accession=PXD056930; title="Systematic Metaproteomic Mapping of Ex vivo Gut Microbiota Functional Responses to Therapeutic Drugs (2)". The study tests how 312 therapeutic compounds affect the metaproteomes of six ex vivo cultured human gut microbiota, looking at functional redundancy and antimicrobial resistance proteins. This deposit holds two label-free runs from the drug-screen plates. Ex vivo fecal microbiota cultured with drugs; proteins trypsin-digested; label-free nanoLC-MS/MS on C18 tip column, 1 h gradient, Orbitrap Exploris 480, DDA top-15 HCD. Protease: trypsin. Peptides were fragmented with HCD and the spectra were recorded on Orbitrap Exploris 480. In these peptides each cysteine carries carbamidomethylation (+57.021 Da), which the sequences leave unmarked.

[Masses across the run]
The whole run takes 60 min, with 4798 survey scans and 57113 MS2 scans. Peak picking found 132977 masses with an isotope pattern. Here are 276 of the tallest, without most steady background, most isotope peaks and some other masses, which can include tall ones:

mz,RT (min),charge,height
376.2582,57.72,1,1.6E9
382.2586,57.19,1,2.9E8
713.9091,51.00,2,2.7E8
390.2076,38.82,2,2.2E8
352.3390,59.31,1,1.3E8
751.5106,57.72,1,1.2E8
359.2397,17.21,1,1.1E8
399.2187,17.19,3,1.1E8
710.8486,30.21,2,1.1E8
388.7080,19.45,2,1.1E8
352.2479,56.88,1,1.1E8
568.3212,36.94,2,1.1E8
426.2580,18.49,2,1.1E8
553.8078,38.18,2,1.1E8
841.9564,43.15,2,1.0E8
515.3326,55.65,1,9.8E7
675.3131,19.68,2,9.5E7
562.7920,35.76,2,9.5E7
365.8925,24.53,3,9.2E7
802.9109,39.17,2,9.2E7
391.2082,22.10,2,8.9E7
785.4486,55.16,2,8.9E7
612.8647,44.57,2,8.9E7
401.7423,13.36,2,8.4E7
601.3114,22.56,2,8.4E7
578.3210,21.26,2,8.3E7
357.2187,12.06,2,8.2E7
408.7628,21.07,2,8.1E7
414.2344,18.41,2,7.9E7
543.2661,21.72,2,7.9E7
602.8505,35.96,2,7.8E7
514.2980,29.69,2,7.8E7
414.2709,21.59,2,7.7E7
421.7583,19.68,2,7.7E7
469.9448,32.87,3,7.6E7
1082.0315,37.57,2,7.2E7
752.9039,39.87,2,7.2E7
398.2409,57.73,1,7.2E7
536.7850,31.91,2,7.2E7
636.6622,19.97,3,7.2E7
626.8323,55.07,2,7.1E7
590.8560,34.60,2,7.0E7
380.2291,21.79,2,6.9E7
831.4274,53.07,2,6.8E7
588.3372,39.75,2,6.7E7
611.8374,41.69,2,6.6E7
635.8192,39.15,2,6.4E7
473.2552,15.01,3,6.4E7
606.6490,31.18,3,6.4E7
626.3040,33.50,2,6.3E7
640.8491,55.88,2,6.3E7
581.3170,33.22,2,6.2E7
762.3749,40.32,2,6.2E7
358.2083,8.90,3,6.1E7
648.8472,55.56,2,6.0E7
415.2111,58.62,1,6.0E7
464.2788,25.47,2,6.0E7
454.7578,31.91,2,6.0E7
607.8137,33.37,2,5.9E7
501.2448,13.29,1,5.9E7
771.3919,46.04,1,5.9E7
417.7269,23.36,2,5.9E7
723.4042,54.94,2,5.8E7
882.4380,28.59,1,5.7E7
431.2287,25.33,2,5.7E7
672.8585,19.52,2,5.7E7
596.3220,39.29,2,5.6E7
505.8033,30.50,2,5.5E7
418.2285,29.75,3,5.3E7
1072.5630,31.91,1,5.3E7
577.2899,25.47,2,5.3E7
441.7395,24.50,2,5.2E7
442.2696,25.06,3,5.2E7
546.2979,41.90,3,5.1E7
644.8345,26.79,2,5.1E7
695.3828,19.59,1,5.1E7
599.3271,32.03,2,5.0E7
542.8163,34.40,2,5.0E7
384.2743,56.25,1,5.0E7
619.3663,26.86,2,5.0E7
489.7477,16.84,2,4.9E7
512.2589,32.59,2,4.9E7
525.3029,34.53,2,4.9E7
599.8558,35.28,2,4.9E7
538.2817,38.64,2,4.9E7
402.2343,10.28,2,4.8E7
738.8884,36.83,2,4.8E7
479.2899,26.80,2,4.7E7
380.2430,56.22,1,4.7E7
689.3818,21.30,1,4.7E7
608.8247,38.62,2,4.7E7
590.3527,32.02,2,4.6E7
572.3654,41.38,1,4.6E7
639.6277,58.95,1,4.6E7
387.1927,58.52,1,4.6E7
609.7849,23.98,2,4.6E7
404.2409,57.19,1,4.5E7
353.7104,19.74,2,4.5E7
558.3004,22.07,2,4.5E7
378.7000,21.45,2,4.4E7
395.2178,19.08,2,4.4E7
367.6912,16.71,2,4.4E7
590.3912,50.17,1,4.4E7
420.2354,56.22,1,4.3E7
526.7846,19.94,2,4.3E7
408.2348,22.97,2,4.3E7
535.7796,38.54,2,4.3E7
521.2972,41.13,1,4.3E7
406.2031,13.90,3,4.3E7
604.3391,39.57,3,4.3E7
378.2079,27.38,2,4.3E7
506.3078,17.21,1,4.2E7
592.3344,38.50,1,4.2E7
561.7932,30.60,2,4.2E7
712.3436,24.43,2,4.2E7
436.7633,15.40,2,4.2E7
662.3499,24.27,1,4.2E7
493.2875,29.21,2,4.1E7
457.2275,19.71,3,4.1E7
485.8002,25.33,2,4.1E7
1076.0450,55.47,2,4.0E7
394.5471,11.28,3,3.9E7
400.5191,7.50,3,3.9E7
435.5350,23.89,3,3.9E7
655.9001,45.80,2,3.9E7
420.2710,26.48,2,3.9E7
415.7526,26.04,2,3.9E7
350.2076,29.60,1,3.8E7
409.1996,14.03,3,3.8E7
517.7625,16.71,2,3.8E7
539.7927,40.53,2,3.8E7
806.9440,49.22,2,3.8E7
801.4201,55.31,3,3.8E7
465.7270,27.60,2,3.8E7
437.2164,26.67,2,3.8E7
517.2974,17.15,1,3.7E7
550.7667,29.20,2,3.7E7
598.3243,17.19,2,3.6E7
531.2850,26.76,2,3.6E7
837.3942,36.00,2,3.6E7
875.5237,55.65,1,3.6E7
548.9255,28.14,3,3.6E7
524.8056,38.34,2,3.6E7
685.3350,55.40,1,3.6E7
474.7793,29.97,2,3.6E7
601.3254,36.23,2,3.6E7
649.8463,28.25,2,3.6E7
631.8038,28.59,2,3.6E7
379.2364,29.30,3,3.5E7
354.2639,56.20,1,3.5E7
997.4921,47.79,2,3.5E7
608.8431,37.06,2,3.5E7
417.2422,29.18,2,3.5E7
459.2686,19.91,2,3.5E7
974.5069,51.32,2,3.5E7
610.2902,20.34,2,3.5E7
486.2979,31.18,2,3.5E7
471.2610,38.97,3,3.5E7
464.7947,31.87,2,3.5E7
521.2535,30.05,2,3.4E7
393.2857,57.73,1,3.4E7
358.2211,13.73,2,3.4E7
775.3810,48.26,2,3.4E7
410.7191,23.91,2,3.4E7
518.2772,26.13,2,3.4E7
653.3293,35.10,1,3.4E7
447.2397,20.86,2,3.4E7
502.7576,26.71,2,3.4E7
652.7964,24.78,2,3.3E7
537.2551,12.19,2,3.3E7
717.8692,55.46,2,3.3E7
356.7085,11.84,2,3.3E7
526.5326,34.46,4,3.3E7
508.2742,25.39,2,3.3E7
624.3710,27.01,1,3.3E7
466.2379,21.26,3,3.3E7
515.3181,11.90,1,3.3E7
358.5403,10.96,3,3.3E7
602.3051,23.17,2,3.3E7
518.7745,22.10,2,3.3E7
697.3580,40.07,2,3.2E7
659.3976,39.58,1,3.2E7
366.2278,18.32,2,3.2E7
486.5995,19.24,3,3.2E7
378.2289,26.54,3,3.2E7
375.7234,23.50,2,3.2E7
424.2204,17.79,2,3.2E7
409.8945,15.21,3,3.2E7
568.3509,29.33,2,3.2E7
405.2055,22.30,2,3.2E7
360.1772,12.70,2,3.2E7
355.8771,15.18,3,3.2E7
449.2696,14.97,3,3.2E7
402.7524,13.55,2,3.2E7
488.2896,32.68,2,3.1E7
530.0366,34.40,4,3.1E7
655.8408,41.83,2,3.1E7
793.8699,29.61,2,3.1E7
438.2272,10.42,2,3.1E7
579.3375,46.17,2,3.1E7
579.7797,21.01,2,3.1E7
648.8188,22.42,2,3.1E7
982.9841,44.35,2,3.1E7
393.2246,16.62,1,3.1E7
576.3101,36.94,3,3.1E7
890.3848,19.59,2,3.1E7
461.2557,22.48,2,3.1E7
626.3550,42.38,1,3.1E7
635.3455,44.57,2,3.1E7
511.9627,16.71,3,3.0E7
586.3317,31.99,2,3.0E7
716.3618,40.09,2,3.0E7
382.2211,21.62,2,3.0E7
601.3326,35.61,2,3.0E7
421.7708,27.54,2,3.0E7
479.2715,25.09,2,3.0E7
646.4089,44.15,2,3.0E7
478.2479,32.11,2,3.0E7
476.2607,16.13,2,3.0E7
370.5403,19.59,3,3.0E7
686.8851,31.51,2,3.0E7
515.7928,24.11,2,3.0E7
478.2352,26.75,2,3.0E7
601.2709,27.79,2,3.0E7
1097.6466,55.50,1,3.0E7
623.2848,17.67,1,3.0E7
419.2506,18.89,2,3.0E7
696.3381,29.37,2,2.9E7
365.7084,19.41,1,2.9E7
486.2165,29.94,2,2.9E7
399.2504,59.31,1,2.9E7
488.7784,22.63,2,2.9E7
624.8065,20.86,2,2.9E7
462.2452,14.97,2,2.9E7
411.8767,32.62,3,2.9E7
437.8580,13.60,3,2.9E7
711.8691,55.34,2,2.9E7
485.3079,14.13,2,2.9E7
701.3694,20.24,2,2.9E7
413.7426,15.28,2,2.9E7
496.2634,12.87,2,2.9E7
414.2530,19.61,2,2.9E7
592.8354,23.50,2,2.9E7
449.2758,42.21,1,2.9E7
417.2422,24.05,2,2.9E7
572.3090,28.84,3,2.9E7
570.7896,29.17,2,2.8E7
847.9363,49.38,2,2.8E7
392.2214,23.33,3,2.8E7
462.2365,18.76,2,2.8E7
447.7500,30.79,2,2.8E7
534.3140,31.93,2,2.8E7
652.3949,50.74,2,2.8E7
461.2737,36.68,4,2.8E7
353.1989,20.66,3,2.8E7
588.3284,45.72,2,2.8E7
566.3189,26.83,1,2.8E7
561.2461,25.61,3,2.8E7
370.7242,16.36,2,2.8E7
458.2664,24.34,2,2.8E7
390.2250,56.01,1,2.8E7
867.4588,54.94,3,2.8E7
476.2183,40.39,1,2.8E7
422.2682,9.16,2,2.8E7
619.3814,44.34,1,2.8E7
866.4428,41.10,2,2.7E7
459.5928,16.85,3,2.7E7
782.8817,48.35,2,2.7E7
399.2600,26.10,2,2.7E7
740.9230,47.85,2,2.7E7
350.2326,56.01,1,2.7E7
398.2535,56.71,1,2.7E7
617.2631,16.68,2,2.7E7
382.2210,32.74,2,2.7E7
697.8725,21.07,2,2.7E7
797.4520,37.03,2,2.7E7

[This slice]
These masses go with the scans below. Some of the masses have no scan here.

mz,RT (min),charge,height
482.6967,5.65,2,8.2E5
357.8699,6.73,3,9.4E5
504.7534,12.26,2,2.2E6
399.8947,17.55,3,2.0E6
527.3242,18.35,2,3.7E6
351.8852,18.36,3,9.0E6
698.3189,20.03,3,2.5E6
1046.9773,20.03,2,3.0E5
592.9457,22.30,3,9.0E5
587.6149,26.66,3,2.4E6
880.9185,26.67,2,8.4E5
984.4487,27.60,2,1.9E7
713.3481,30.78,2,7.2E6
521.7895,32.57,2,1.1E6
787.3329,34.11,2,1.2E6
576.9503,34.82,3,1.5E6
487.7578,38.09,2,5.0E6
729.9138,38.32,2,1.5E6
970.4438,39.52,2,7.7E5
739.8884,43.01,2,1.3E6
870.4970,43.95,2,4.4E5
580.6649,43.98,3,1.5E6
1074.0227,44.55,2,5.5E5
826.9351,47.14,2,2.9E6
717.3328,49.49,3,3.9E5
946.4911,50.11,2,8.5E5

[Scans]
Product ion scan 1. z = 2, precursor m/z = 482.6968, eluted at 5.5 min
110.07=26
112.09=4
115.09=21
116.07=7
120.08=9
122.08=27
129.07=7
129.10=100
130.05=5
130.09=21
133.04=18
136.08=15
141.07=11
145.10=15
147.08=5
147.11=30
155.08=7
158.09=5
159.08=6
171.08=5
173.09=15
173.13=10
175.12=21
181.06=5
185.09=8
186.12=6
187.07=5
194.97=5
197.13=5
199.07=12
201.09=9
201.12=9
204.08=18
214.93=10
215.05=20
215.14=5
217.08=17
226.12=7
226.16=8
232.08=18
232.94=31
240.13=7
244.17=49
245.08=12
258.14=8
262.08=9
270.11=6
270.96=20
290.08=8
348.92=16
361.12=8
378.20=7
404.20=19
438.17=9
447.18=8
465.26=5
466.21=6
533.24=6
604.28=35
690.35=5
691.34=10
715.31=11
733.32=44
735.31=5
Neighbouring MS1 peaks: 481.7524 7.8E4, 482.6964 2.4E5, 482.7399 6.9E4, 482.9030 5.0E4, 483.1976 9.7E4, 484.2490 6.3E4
Peptide candidates:
1) ACEAECPK 0.99
What each peak is: y1-H2O = 129.10; y1-NH3 = 130.09; immonium C(cam) = 133.04; y1 = 147.11; a2 = 204.08; y2-H2O = 226.16; b2 = 232.08; y2 = 244.17; b3 = 361.12; y3 = 404.20; y7-H2O++ = 438.17; y7++ = 447.18; y4 = 533.24; y5 = 604.28; y6-H2O = 715.31; y6 = 733.32

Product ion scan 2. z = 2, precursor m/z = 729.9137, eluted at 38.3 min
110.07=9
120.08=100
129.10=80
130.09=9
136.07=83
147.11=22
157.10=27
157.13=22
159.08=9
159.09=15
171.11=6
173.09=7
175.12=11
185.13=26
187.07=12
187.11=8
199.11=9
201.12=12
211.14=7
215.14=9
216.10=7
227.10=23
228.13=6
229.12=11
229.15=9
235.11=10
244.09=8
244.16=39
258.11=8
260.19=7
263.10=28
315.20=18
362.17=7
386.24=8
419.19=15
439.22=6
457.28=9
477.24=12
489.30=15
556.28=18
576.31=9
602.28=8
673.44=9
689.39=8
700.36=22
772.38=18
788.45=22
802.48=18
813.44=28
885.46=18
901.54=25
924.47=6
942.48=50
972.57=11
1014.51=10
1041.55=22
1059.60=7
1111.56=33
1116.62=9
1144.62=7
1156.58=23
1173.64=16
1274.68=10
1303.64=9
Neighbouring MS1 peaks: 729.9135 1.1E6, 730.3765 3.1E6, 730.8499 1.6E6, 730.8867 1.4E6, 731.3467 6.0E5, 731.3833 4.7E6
Peptide candidates:
1) LATGGSAIDAITQIK 0.99
What each peak is: y1-H2O = 129.10; y1-NH3 = 130.09; y1 = 147.11; a2 = 157.13; b2 = 185.13; y2 = 260.19; y4 = 489.30; y7 = 788.45; y8 = 901.54; y9 = 972.57; y10 = 1059.60; y11 = 1116.62; y12 = 1173.64; y13 = 1274.68

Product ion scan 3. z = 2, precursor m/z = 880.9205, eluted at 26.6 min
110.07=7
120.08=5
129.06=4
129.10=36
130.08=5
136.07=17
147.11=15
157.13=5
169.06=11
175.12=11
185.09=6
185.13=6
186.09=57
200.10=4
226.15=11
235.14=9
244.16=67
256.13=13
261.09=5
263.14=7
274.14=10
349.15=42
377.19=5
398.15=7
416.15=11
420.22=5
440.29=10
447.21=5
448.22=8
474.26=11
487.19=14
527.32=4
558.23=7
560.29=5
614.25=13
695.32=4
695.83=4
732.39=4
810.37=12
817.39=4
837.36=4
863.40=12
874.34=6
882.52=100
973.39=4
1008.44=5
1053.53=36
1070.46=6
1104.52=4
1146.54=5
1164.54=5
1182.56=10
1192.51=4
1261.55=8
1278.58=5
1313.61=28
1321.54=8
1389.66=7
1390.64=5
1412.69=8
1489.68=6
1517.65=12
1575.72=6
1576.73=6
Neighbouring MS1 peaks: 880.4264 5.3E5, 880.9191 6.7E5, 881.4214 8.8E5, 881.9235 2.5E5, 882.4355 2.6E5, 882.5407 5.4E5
Peptide candidates:
1) GQYVMEPSHYEPVPK 0.99
What each peak is: immonium H = 110.07; y1-H2O = 129.10; y1-NH3 = 130.08; immonium Y = 136.07; y1 = 147.11; b2-NH3 = 169.06; int(PS) = 185.09; b2 = 186.09; y2-H2O = 226.15; int(YV-CO) = 235.14; y2 = 244.16; int(ME) = 261.09; int(YV) = 263.14; b3 = 349.15; y4 = 440.29; b4 = 448.22; int(PSHYE) = 614.25; y6 = 732.39; y9 = 1053.53; y10-H2O = 1164.54; y10 = 1182.56; b10 = 1192.51; y11 = 1313.61; b11 = 1321.54; y12 = 1412.69; a13 = 1489.68; b13 = 1517.65; y13 = 1575.72; y13 iso1 = 1576.73

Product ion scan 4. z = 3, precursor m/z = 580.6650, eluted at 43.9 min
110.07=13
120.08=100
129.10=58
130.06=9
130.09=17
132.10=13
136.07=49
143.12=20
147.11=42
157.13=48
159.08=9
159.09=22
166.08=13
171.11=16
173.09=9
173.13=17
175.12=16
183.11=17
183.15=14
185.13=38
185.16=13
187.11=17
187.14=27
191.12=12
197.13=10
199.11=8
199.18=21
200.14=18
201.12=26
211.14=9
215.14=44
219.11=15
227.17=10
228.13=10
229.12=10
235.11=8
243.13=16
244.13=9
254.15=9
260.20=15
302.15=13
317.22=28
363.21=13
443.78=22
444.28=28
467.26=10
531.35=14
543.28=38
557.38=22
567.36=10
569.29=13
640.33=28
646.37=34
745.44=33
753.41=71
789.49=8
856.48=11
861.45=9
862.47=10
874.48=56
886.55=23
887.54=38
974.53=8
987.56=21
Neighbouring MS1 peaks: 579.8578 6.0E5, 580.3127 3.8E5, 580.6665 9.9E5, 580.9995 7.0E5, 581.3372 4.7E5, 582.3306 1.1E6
Peptide candidates:
1) ALKDDPLIEVDTIGLK 0.99
What each peak is: y1-H2O = 129.10; y1-NH3 = 130.09; y1 = 147.11; a2 = 157.13; b2 = 185.13; y2 = 260.20; y3 = 317.22; y5 = 531.35; b5 = 543.28; b6 = 640.33; y6 = 646.37; y7 = 745.44; b7 = 753.41; y8-H2O = 856.48; y8 = 874.48; y9 = 987.56

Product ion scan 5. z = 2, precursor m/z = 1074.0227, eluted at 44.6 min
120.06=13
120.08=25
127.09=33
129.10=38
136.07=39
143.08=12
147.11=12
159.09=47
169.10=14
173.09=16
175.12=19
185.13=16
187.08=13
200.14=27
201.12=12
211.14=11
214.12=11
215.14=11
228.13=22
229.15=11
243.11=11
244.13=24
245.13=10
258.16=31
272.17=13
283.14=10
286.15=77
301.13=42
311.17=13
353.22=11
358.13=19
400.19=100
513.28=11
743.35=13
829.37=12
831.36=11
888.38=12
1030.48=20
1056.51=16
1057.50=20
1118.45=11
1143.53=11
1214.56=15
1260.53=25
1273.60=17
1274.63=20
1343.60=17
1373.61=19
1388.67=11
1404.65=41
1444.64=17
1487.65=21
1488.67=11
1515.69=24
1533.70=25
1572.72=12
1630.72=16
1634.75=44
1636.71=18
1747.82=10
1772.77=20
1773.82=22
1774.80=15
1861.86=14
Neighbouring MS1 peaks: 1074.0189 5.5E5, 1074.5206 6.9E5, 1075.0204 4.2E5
Peptide candidates:
1) VWNITEGSDDERIDAAIAAT 0.90
What each peak is: y1 = 120.06; immonium W = 159.09; y2-H2O = 173.09; y3-H2O = 244.13; a2 = 258.16; b2 = 286.15; b3 = 400.19; b4 = 513.28; y14 = 1404.65; b13 = 1515.69; y15 = 1533.70; b14 = 1630.72; y16 = 1634.75; y17 = 1747.82; b16 = 1772.77; y18 = 1861.86

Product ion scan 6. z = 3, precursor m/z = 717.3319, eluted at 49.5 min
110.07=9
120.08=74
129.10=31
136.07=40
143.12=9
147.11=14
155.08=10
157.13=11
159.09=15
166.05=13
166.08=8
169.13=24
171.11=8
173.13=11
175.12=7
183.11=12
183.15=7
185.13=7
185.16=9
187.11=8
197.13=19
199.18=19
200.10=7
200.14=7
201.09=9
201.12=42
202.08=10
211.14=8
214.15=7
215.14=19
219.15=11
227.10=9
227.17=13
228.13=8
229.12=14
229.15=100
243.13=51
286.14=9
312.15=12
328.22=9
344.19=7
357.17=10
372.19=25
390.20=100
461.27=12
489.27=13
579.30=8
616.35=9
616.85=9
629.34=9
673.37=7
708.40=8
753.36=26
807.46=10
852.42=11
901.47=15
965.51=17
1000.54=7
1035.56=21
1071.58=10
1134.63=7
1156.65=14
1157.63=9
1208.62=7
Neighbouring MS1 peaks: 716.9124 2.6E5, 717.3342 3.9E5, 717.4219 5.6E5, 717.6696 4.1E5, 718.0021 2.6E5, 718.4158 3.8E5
Peptide candidates:
1) EVSNMGCTAEAVDLFIEHK 0.75
What each peak is: immonium H = 110.07; immonium F = 120.08; y1-H2O = 129.10; y1 = 147.11; a2 = 201.12; b2 = 229.12; y5 = 673.37; y7 = 901.47; y8 = 1000.54; y9 = 1071.58

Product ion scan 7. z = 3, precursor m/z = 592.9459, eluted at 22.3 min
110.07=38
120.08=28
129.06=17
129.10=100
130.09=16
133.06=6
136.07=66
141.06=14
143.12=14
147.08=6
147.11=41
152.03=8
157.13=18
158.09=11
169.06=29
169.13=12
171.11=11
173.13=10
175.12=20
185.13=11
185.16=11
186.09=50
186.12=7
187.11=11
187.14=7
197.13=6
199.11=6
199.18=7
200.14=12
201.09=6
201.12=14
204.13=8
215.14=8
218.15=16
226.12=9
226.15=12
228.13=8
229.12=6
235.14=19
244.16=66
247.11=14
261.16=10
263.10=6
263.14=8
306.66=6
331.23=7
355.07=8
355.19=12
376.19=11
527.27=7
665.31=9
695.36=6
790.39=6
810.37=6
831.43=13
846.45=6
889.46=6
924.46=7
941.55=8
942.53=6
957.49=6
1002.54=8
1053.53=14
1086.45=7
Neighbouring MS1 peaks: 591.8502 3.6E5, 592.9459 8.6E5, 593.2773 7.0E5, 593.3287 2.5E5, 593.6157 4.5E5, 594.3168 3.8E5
Compared with scan 3, the neutral mass is about 15.99 Da heavier. Shared peaks include scan 3's b2, y1, y2 and y9.
Peptide candidates:
1) GQYVM(ox)EPSHYEPVPK 0.90
What each peak is: immonium H = 110.07; y1-H2O = 129.10; y1-NH3 = 130.09; immonium Y = 136.07; y1 = 147.11; a2 = 158.09; b2-NH3 = 169.06; b2 = 186.09; y2-H2O = 226.15; y2 = 244.16; y9++ = 527.27; y11++ = 665.31; y9 = 1053.53

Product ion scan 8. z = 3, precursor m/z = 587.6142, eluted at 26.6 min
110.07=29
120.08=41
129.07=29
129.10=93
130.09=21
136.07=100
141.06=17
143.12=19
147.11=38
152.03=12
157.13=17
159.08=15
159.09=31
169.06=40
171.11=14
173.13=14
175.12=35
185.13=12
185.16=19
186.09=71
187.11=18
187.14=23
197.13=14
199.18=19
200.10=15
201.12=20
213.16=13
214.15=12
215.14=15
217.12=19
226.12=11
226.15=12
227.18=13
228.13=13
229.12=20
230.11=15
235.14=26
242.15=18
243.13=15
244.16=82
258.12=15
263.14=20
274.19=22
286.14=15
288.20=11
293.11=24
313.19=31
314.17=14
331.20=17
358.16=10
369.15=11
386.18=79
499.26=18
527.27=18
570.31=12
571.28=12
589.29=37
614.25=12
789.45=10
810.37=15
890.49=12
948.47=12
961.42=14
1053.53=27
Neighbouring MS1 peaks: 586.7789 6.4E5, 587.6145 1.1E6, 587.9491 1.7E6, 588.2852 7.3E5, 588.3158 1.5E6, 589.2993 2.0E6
The same neutral mass as scan 3, at another charge and at about the same time. Shared peaks include that scan's b2, y1, y2 and y9.
Peptide candidates:
1) GQYVMEPSHYEPVPK 0.90
What each peak is: immonium H = 110.07; y1-H2O = 129.10; y1-NH3 = 130.09; immonium Y = 136.07; y1 = 147.11; b2-NH3 = 169.06; b2 = 186.09; y2-H2O = 226.15; y2 = 244.16; y9++ = 527.27; y9 = 1053.53

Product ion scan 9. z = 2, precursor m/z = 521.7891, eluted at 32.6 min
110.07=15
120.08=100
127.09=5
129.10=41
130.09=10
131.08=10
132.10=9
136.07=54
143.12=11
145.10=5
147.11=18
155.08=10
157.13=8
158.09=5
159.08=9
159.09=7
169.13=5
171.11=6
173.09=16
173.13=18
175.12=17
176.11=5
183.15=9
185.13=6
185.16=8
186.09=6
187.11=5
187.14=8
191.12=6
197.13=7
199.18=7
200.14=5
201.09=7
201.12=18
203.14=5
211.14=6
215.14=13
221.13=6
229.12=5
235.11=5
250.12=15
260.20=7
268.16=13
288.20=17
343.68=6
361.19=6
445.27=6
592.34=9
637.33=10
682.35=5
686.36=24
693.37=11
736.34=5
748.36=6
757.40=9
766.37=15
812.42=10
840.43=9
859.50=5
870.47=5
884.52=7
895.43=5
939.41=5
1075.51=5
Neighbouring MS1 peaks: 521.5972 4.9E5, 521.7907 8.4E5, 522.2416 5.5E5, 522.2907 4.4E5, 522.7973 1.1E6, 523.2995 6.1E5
Peptide candidates:
1) ATLAPVEWR 0.99
What each peak is: a2 = 145.10; b2-H2O = 155.08; y1-NH3 = 158.09; immonium W = 159.09; b2 = 173.09; y1 = 175.12; b3-H2O = 268.16; y5++ = 343.68; y2 = 361.19; y5 = 686.36; y6 = 757.40; y7 = 870.47

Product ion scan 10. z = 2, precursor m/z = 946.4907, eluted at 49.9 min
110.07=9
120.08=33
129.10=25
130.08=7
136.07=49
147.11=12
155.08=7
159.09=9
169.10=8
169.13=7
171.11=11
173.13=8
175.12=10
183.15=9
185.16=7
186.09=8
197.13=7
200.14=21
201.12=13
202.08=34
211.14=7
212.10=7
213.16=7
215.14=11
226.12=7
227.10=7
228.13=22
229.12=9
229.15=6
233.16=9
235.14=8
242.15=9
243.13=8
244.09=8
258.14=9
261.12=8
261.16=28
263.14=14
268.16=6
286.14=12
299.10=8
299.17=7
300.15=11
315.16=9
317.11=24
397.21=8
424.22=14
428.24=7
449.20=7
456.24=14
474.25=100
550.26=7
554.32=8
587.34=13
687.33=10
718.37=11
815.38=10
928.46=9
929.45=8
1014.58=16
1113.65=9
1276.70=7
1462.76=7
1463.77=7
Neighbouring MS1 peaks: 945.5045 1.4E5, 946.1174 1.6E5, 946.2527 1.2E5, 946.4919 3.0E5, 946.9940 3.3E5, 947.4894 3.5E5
Peptide candidates:
1) NSDLGEYVSQVLIPTEK 0.99
What each peak is: y1-H2O = 129.10; y1-NH3 = 130.08; immonium Y = 136.07; y1 = 147.11; b2 = 202.08; y2-H2O = 258.14; int(DLG) = 286.14; b3-H2O = 299.10; int(LGE) = 300.15; int(VSQ) = 315.16; b3 = 317.11; int(SQVL) = 428.24; int(GEYV) = 449.20; y4-H2O = 456.24; y4 = 474.25; y9 = 1014.58; y10 = 1113.65; y11 = 1276.70; y13 = 1462.76; y13 iso1 = 1463.77

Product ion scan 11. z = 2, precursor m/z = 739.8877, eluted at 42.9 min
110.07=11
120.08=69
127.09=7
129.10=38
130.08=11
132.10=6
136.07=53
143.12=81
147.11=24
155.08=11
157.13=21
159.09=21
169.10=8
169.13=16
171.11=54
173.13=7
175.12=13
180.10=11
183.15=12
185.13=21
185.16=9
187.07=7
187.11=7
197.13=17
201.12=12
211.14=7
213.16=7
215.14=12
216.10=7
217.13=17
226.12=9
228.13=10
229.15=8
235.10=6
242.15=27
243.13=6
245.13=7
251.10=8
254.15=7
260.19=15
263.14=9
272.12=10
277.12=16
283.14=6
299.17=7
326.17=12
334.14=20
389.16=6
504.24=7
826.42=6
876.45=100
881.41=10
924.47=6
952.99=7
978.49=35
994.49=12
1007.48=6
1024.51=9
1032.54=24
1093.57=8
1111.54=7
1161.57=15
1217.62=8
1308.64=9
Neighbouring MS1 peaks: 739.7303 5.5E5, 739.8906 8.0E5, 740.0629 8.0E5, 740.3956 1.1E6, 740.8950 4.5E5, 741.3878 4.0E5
Peptide candidates:
1) AVFEGVPQFEISR 0.99
What each peak is: immonium F = 120.08; a2 = 143.12; b2 = 171.11; y1 = 175.12; int(GVP) = 254.15; int(FEG) = 334.14; b5 = 504.24; y7 = 876.45; y9 = 1032.54; y10 = 1161.57; b11 = 1217.62; y11 = 1308.64

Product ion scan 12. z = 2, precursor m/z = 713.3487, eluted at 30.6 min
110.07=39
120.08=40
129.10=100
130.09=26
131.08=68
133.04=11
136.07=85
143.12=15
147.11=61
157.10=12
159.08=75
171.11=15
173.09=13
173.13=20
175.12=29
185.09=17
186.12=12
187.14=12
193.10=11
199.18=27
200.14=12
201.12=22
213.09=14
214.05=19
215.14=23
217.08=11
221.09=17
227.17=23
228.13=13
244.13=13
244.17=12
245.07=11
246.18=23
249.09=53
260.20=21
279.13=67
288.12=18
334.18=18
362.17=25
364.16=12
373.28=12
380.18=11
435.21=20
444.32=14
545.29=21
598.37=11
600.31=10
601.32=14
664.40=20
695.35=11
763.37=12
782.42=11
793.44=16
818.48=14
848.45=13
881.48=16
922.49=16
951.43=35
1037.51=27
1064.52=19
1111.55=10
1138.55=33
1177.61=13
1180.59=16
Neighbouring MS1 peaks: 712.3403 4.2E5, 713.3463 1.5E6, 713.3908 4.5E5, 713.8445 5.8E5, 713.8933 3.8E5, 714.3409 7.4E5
Peptide candidates:
1) SAETDEEGYALLK 0.90
What each peak is: y1-H2O = 129.10; y1-NH3 = 130.09; a2 = 131.08; immonium Y = 136.07; y1 = 147.11; b2 = 159.08; y2 = 260.20; b3 = 288.12; y3 = 373.28; y4 = 444.32; y6 = 664.40; y7 = 793.44; y8 = 922.49; y9 = 1037.51; y10 = 1138.55

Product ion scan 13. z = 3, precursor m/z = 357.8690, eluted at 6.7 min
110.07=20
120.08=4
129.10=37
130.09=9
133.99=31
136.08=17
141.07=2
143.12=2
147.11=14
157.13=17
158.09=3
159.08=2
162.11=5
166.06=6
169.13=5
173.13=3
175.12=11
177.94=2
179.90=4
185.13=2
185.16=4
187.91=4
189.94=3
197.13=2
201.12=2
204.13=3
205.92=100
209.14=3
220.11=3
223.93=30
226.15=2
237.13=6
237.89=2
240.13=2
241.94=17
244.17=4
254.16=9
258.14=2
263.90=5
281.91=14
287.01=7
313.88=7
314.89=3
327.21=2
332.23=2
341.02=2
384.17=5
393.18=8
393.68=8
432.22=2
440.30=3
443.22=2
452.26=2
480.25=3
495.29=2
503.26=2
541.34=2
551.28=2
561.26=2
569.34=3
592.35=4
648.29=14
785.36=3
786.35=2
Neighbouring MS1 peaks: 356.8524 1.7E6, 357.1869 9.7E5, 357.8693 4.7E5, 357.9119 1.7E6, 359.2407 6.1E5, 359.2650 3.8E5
Peptide candidates:
1) RPPEPYKGK 0.85
What each peak is: y1-H2O = 129.10; y1-NH3 = 130.09; immonium Y = 136.08; y1 = 147.11; y2 = 204.13; b2-NH3 = 237.13; b2 = 254.16; y3 = 332.23; a4 = 452.26; b4 = 480.25; y4 = 495.29; y5 = 592.35

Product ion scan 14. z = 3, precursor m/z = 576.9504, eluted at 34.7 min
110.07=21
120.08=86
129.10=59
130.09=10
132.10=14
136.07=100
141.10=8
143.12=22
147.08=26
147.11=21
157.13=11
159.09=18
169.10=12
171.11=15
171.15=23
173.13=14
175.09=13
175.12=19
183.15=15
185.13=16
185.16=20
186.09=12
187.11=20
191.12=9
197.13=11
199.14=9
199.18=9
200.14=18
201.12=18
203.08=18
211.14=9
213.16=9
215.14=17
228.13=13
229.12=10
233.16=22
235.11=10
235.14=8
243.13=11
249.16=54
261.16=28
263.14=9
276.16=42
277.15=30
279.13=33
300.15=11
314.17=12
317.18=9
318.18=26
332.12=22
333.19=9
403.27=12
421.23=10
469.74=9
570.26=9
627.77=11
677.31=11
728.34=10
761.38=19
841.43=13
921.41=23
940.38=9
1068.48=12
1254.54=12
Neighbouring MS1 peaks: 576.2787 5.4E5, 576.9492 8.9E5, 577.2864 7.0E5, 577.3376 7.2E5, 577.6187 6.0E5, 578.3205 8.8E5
Peptide candidates:
1) LYVVDAFCGANKDTR 0.99
What each peak is: immonium F = 120.08; immonium Y = 136.07; y1 = 175.12; a2 = 249.16; y2 = 276.16; b2 = 277.15; int(VVD) = 314.17; y10++ = 570.26; y11++ = 627.77; y12++ = 677.31; y7 = 761.38; y8 = 921.41; y9 = 1068.48; y11 = 1254.54

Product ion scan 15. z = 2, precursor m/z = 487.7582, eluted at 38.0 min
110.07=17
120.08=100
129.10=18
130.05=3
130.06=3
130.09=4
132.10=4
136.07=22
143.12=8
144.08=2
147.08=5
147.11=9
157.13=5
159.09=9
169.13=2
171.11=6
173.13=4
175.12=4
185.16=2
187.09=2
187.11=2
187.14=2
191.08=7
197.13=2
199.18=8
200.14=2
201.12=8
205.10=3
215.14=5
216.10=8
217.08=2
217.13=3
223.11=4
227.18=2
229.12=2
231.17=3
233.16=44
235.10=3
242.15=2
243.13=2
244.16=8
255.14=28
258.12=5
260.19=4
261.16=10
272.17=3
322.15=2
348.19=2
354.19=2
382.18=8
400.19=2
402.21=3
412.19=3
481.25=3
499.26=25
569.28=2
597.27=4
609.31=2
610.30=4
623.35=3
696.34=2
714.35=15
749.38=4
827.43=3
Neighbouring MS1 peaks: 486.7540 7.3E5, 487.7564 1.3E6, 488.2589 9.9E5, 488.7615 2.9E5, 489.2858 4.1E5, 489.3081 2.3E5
Peptide candidates:
1) FLSQPFHV 0.99
What each peak is: immonium H = 110.07; immonium F = 120.08; int(LS-CO) = 173.13; int(LS) = 201.12; int(SQ) = 216.10; a2 = 233.16; y2 = 255.14; b2 = 261.16; b3 = 348.19; int(PFH) = 382.18; y3 = 402.21; y4-H2O = 481.25; y4 = 499.26; y5-NH3 = 610.30; y6-H2O = 696.34; y6 = 714.35; y7 = 827.43

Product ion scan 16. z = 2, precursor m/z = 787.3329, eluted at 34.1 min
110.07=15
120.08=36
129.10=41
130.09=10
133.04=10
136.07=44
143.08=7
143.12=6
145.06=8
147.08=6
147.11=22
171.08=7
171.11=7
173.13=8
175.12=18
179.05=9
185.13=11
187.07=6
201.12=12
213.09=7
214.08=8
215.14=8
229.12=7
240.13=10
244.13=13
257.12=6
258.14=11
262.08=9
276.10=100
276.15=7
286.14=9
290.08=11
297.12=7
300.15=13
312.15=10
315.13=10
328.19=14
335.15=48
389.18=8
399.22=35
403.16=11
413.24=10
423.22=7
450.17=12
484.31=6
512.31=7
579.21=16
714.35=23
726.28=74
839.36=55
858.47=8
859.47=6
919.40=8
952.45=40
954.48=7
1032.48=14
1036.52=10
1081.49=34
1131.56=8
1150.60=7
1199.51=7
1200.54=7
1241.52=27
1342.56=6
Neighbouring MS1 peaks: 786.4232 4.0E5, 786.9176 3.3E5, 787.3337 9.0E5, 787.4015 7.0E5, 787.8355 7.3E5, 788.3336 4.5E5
Peptide candidates:
1) GSSTCELIFEDCR 0.99
What each peak is: immonium F = 120.08; immonium C(cam) = 133.04; b2 = 145.06; y1 = 175.12; b3-H2O = 214.08; b4-H2O = 315.13; y2 = 335.15; int(CEL) = 403.16; y3 = 450.17; y4 = 579.21; y5 = 726.28; y6 = 839.36; y7 = 952.45; y8 = 1081.49; y9 = 1241.52; y10 = 1342.56

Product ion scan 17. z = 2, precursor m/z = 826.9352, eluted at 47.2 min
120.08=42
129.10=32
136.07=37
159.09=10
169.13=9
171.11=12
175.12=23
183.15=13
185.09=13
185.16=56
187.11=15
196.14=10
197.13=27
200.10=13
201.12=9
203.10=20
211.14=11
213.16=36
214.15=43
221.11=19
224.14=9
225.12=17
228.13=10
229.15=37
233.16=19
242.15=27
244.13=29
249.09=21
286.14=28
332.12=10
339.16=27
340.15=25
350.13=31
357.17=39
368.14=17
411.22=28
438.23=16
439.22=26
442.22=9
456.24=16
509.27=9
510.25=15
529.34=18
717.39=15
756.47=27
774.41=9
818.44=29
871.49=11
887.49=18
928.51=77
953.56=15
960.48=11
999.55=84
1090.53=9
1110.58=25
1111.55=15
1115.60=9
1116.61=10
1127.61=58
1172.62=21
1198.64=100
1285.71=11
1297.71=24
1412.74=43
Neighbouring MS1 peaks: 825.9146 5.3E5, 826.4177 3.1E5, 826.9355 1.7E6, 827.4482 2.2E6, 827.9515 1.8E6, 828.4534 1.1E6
Peptide candidates:
1) VLNDKFGILDGLM(ox)TT 0.99
What each peak is: immonium F = 120.08; a2 = 185.16; y2-H2O = 203.10; b2 = 213.16; y2 = 221.11; int(LDG) = 286.14; y3-H2O = 350.13; y3 = 368.14; b4 = 442.22; b6 = 717.39; b7 = 774.41; b8 = 887.49; b10 = 1115.60; b10 iso1 = 1116.61; b11 = 1172.62; b12 = 1285.71

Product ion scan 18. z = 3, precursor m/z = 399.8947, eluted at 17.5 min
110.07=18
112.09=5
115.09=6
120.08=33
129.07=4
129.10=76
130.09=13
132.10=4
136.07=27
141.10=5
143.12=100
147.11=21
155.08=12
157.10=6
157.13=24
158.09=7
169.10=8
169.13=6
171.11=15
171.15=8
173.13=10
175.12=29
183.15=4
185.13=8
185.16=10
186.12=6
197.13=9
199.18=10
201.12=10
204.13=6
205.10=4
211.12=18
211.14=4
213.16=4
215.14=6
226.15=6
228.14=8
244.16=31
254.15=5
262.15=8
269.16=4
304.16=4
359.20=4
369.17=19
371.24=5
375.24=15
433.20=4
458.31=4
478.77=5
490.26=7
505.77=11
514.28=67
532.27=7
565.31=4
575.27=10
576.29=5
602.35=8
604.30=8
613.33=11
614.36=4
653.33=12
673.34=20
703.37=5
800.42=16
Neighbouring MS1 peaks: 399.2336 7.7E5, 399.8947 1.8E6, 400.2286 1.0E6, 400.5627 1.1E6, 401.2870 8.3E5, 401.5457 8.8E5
Peptide candidates:
1) GIARPVNDLSR 0.99
What each peak is: immonium R-NH3 = 112.09; a2 = 143.12; y1-NH3 = 158.09; b2 = 171.11; y1 = 175.12; y2 = 262.15; y3 = 375.24; y8++ = 478.77; y4 = 490.26; y9-NH3++ = 505.77; y9++ = 514.28; y5 = 604.30; y6 = 703.37; y7 = 800.42

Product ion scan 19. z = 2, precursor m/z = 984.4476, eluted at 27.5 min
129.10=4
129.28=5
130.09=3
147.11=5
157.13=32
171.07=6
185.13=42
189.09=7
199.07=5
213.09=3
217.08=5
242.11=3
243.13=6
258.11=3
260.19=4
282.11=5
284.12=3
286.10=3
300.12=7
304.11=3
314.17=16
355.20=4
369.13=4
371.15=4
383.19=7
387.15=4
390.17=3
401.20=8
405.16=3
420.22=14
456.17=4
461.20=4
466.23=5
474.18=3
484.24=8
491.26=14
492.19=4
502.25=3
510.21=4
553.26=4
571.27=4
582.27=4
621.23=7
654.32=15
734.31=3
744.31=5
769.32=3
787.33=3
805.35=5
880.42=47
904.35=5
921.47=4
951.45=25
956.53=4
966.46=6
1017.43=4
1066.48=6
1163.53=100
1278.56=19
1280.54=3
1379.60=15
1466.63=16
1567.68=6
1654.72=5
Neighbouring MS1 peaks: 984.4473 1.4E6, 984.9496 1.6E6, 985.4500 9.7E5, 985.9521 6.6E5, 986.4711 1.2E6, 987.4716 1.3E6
Peptide candidates:
1) ALESTSTDPN(deam)APEYACIK 0.99
What each peak is: y1-H2O = 129.10; y1-NH3 = 130.09; y1 = 147.11; a2 = 157.13; int(ST-H2O) = 171.07; b2 = 185.13; int(ST) = 189.09; int(ES-H2O) = 199.07; int(DP) = 213.09; int(ES) = 217.08; int(LE) = 243.13; y2 = 260.19; int(PN(deam)A) = 284.12; int(STD-H2O) = 286.10; int(STD) = 304.11; b3 = 314.17; b4-H2O = 383.19; int(PEY) = 390.17; b4 = 401.20; int(ESTS) = 405.16; y3 = 420.22; int(APEY) = 461.20; b5-H2O = 484.24; y4 = 491.26; b5 = 502.25; int(PN(deam)APE) = 510.21; b6-H2O = 571.27; y10++ = 582.27; int(PEYAC) = 621.23; y5 = 654.32; int(PEYACI) = 734.31; b8-H2O = 787.33; b8 = 805.35; y7 = 880.42; y8 = 951.45; b10 = 1017.43; y9 = 1066.48; y10 = 1163.53; y11 = 1278.56; y12 = 1379.60; y13 = 1466.63; y14 = 1567.68; y15 = 1654.72

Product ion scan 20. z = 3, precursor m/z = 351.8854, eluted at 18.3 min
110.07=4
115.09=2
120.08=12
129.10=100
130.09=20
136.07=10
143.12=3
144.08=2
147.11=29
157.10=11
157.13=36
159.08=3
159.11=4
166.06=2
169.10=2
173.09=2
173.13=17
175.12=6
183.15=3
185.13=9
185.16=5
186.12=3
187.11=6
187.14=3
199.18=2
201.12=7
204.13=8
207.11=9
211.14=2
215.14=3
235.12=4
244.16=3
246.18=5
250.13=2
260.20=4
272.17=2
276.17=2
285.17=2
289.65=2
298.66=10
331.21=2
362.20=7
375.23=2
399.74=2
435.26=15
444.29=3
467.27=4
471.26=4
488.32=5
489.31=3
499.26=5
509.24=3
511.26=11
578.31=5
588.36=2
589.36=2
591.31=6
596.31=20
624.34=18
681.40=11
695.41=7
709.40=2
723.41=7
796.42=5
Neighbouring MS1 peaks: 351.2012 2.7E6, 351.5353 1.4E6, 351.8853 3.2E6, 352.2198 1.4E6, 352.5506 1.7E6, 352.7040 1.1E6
Peptide candidates:
1) ALAGRPELVK 0.98
What each peak is: y1-H2O = 129.10; y1-NH3 = 130.09; y1 = 147.11; a2 = 157.13; b2 = 185.13; y2 = 246.18; int(AGR) = 285.17; y7++ = 399.74; y8++ = 435.26
Another precursor seems to contribute: GVVSLPHGTGK [z=3] - b2 = 157.10; y2 = 204.13; y4 = 362.20; y5 = 499.26; y6 = 596.31; y7 = 709.40

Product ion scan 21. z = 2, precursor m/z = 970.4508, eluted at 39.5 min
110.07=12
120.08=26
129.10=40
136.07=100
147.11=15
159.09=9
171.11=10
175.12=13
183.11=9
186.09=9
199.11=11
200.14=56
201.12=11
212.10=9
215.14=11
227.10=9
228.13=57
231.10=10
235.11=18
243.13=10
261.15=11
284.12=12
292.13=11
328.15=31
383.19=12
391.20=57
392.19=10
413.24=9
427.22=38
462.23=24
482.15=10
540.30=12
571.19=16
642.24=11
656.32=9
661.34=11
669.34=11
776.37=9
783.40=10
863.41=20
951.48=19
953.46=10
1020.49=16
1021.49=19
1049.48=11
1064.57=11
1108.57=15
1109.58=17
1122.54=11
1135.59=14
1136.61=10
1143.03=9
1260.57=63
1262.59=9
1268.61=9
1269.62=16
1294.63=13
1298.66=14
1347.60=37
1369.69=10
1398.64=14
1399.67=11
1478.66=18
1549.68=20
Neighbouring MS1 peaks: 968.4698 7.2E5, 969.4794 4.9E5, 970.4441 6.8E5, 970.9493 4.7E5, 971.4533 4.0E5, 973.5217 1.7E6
Peptide candidates:
1) NLYAMSPNWSDESALNK 0.99
What each peak is: y1-H2O = 129.10; immonium Y = 136.07; y1 = 147.11; immonium W = 159.09; a2 = 200.14; int(PN) = 212.10; b2 = 228.13; int(YA) = 235.11; y2 = 261.15; b3 = 391.20; b4 = 462.23; y6 = 661.34; y7 = 776.37; y8 = 863.41; y9 = 1049.48; y11 = 1260.57; y12 = 1347.60; y13 = 1478.66; y14 = 1549.68

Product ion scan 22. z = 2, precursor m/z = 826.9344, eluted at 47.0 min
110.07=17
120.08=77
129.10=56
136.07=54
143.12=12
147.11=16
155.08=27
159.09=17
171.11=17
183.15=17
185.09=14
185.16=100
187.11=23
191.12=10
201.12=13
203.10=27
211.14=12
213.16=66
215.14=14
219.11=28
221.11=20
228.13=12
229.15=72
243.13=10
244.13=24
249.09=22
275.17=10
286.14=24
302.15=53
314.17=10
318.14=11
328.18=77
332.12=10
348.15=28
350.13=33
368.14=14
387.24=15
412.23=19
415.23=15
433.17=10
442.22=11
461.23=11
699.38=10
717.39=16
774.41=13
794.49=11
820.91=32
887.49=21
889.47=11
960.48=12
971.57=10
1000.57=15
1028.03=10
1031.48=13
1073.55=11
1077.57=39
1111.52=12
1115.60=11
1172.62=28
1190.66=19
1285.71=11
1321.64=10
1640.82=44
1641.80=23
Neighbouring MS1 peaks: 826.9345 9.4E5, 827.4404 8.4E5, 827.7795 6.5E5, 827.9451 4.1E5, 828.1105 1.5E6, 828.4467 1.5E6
Same precursor as scan 17 and at about the same time. Shared peaks include that scan's b6, b7, b8, b10, b11, b12, y2 and y3.
Peptide candidates:
1) VLNDKFGILDGLM(ox)TT 0.99
What each peak is: immonium F = 120.08; a2 = 185.16; y2-H2O = 203.10; b2 = 213.16; y2 = 221.11; int(LDG) = 286.14; y3-H2O = 350.13; y3 = 368.14; b4 = 442.22; b6-H2O = 699.38; b6 = 717.39; b7 = 774.41; b8 = 887.49; b9 = 1000.57; b10 = 1115.60; b11 = 1172.62; b12 = 1285.71

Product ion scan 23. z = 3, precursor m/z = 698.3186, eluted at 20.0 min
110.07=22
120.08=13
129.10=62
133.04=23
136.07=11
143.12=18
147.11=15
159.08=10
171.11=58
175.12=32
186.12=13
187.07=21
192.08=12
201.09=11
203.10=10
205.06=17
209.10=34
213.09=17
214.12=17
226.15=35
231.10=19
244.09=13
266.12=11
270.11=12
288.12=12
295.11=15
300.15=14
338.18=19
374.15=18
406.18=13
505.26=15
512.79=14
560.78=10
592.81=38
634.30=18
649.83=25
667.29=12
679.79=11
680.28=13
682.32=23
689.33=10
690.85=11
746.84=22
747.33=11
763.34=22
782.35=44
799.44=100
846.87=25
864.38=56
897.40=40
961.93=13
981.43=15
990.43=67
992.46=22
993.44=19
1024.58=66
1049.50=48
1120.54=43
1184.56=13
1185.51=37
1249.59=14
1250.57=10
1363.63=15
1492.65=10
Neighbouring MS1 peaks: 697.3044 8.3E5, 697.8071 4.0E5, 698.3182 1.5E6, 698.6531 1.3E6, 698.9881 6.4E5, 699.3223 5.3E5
Peptide candidates:
1) IGETEAENEAGKTEEVCAR 0.99
What each peak is: immonium C(cam) = 133.04; a2 = 143.12; int(GE-CO) = 159.08; b2 = 171.11; y1 = 175.12; int(GK) = 186.12; int(GE) = 187.07; int(EA) = 201.09; int(ET-CO) = 203.10; int(ET-H2O) = 213.09; int(ET) = 231.10; int(EN) = 244.09; int(GET-H2O) = 270.11; int(GET) = 288.12; b3 = 300.15; y3 = 406.18; y4 = 505.26; y10++ = 560.78; y5 = 634.30; y12++ = 682.32; y13++ = 746.84; y6 = 763.34; y14++ = 782.35; y15++ = 846.87; y7 = 864.38; y16++ = 897.40; y17++ = 961.93; y18-H2O++ = 981.43; y18++ = 990.43; y9 = 1049.50; y10 = 1120.54; y11 = 1249.59; y12 = 1363.63; y13 = 1492.65

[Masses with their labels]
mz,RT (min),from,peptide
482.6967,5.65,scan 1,ACEAECPK
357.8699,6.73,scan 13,RPPEPYKGK
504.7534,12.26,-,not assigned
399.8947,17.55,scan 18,GIARPVNDLSR
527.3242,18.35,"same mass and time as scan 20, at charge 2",ALAGRPELVK
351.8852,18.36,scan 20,ALAGRPELVK
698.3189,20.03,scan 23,IGETEAENEAGKTEEVCAR
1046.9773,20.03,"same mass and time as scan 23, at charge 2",IGETEAENEAGKTEEVCAR
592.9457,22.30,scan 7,GQYVM(ox)EPSHYEPVPK
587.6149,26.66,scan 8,GQYVMEPSHYEPVPK
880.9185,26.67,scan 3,GQYVMEPSHYEPVPK
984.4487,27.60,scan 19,ALESTSTDPN(deam)APEYACIK
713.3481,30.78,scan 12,SAETDEEGYALLK
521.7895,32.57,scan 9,ATLAPVEWR
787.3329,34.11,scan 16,GSSTCELIFEDCR
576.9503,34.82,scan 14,LYVVDAFCGANKDTR
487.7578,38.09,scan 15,FLSQPFHV
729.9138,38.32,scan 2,LATGGSAIDAITQIK
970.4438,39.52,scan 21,NLYAMSPNWSDESALNK
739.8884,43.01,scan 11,AVFEGVPQFEISR
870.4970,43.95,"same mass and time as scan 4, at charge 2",ALKDDPLIEVDTIGLK
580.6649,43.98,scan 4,ALKDDPLIEVDTIGLK
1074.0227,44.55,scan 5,VWNITEGSDDERIDAAIAAT
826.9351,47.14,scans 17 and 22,VLNDKFGILDGLM(ox)TT
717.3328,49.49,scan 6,EVSNMGCTAEAVDLFIEHK (uncertain)
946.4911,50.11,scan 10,NSDLGEYVSQVLIPTEK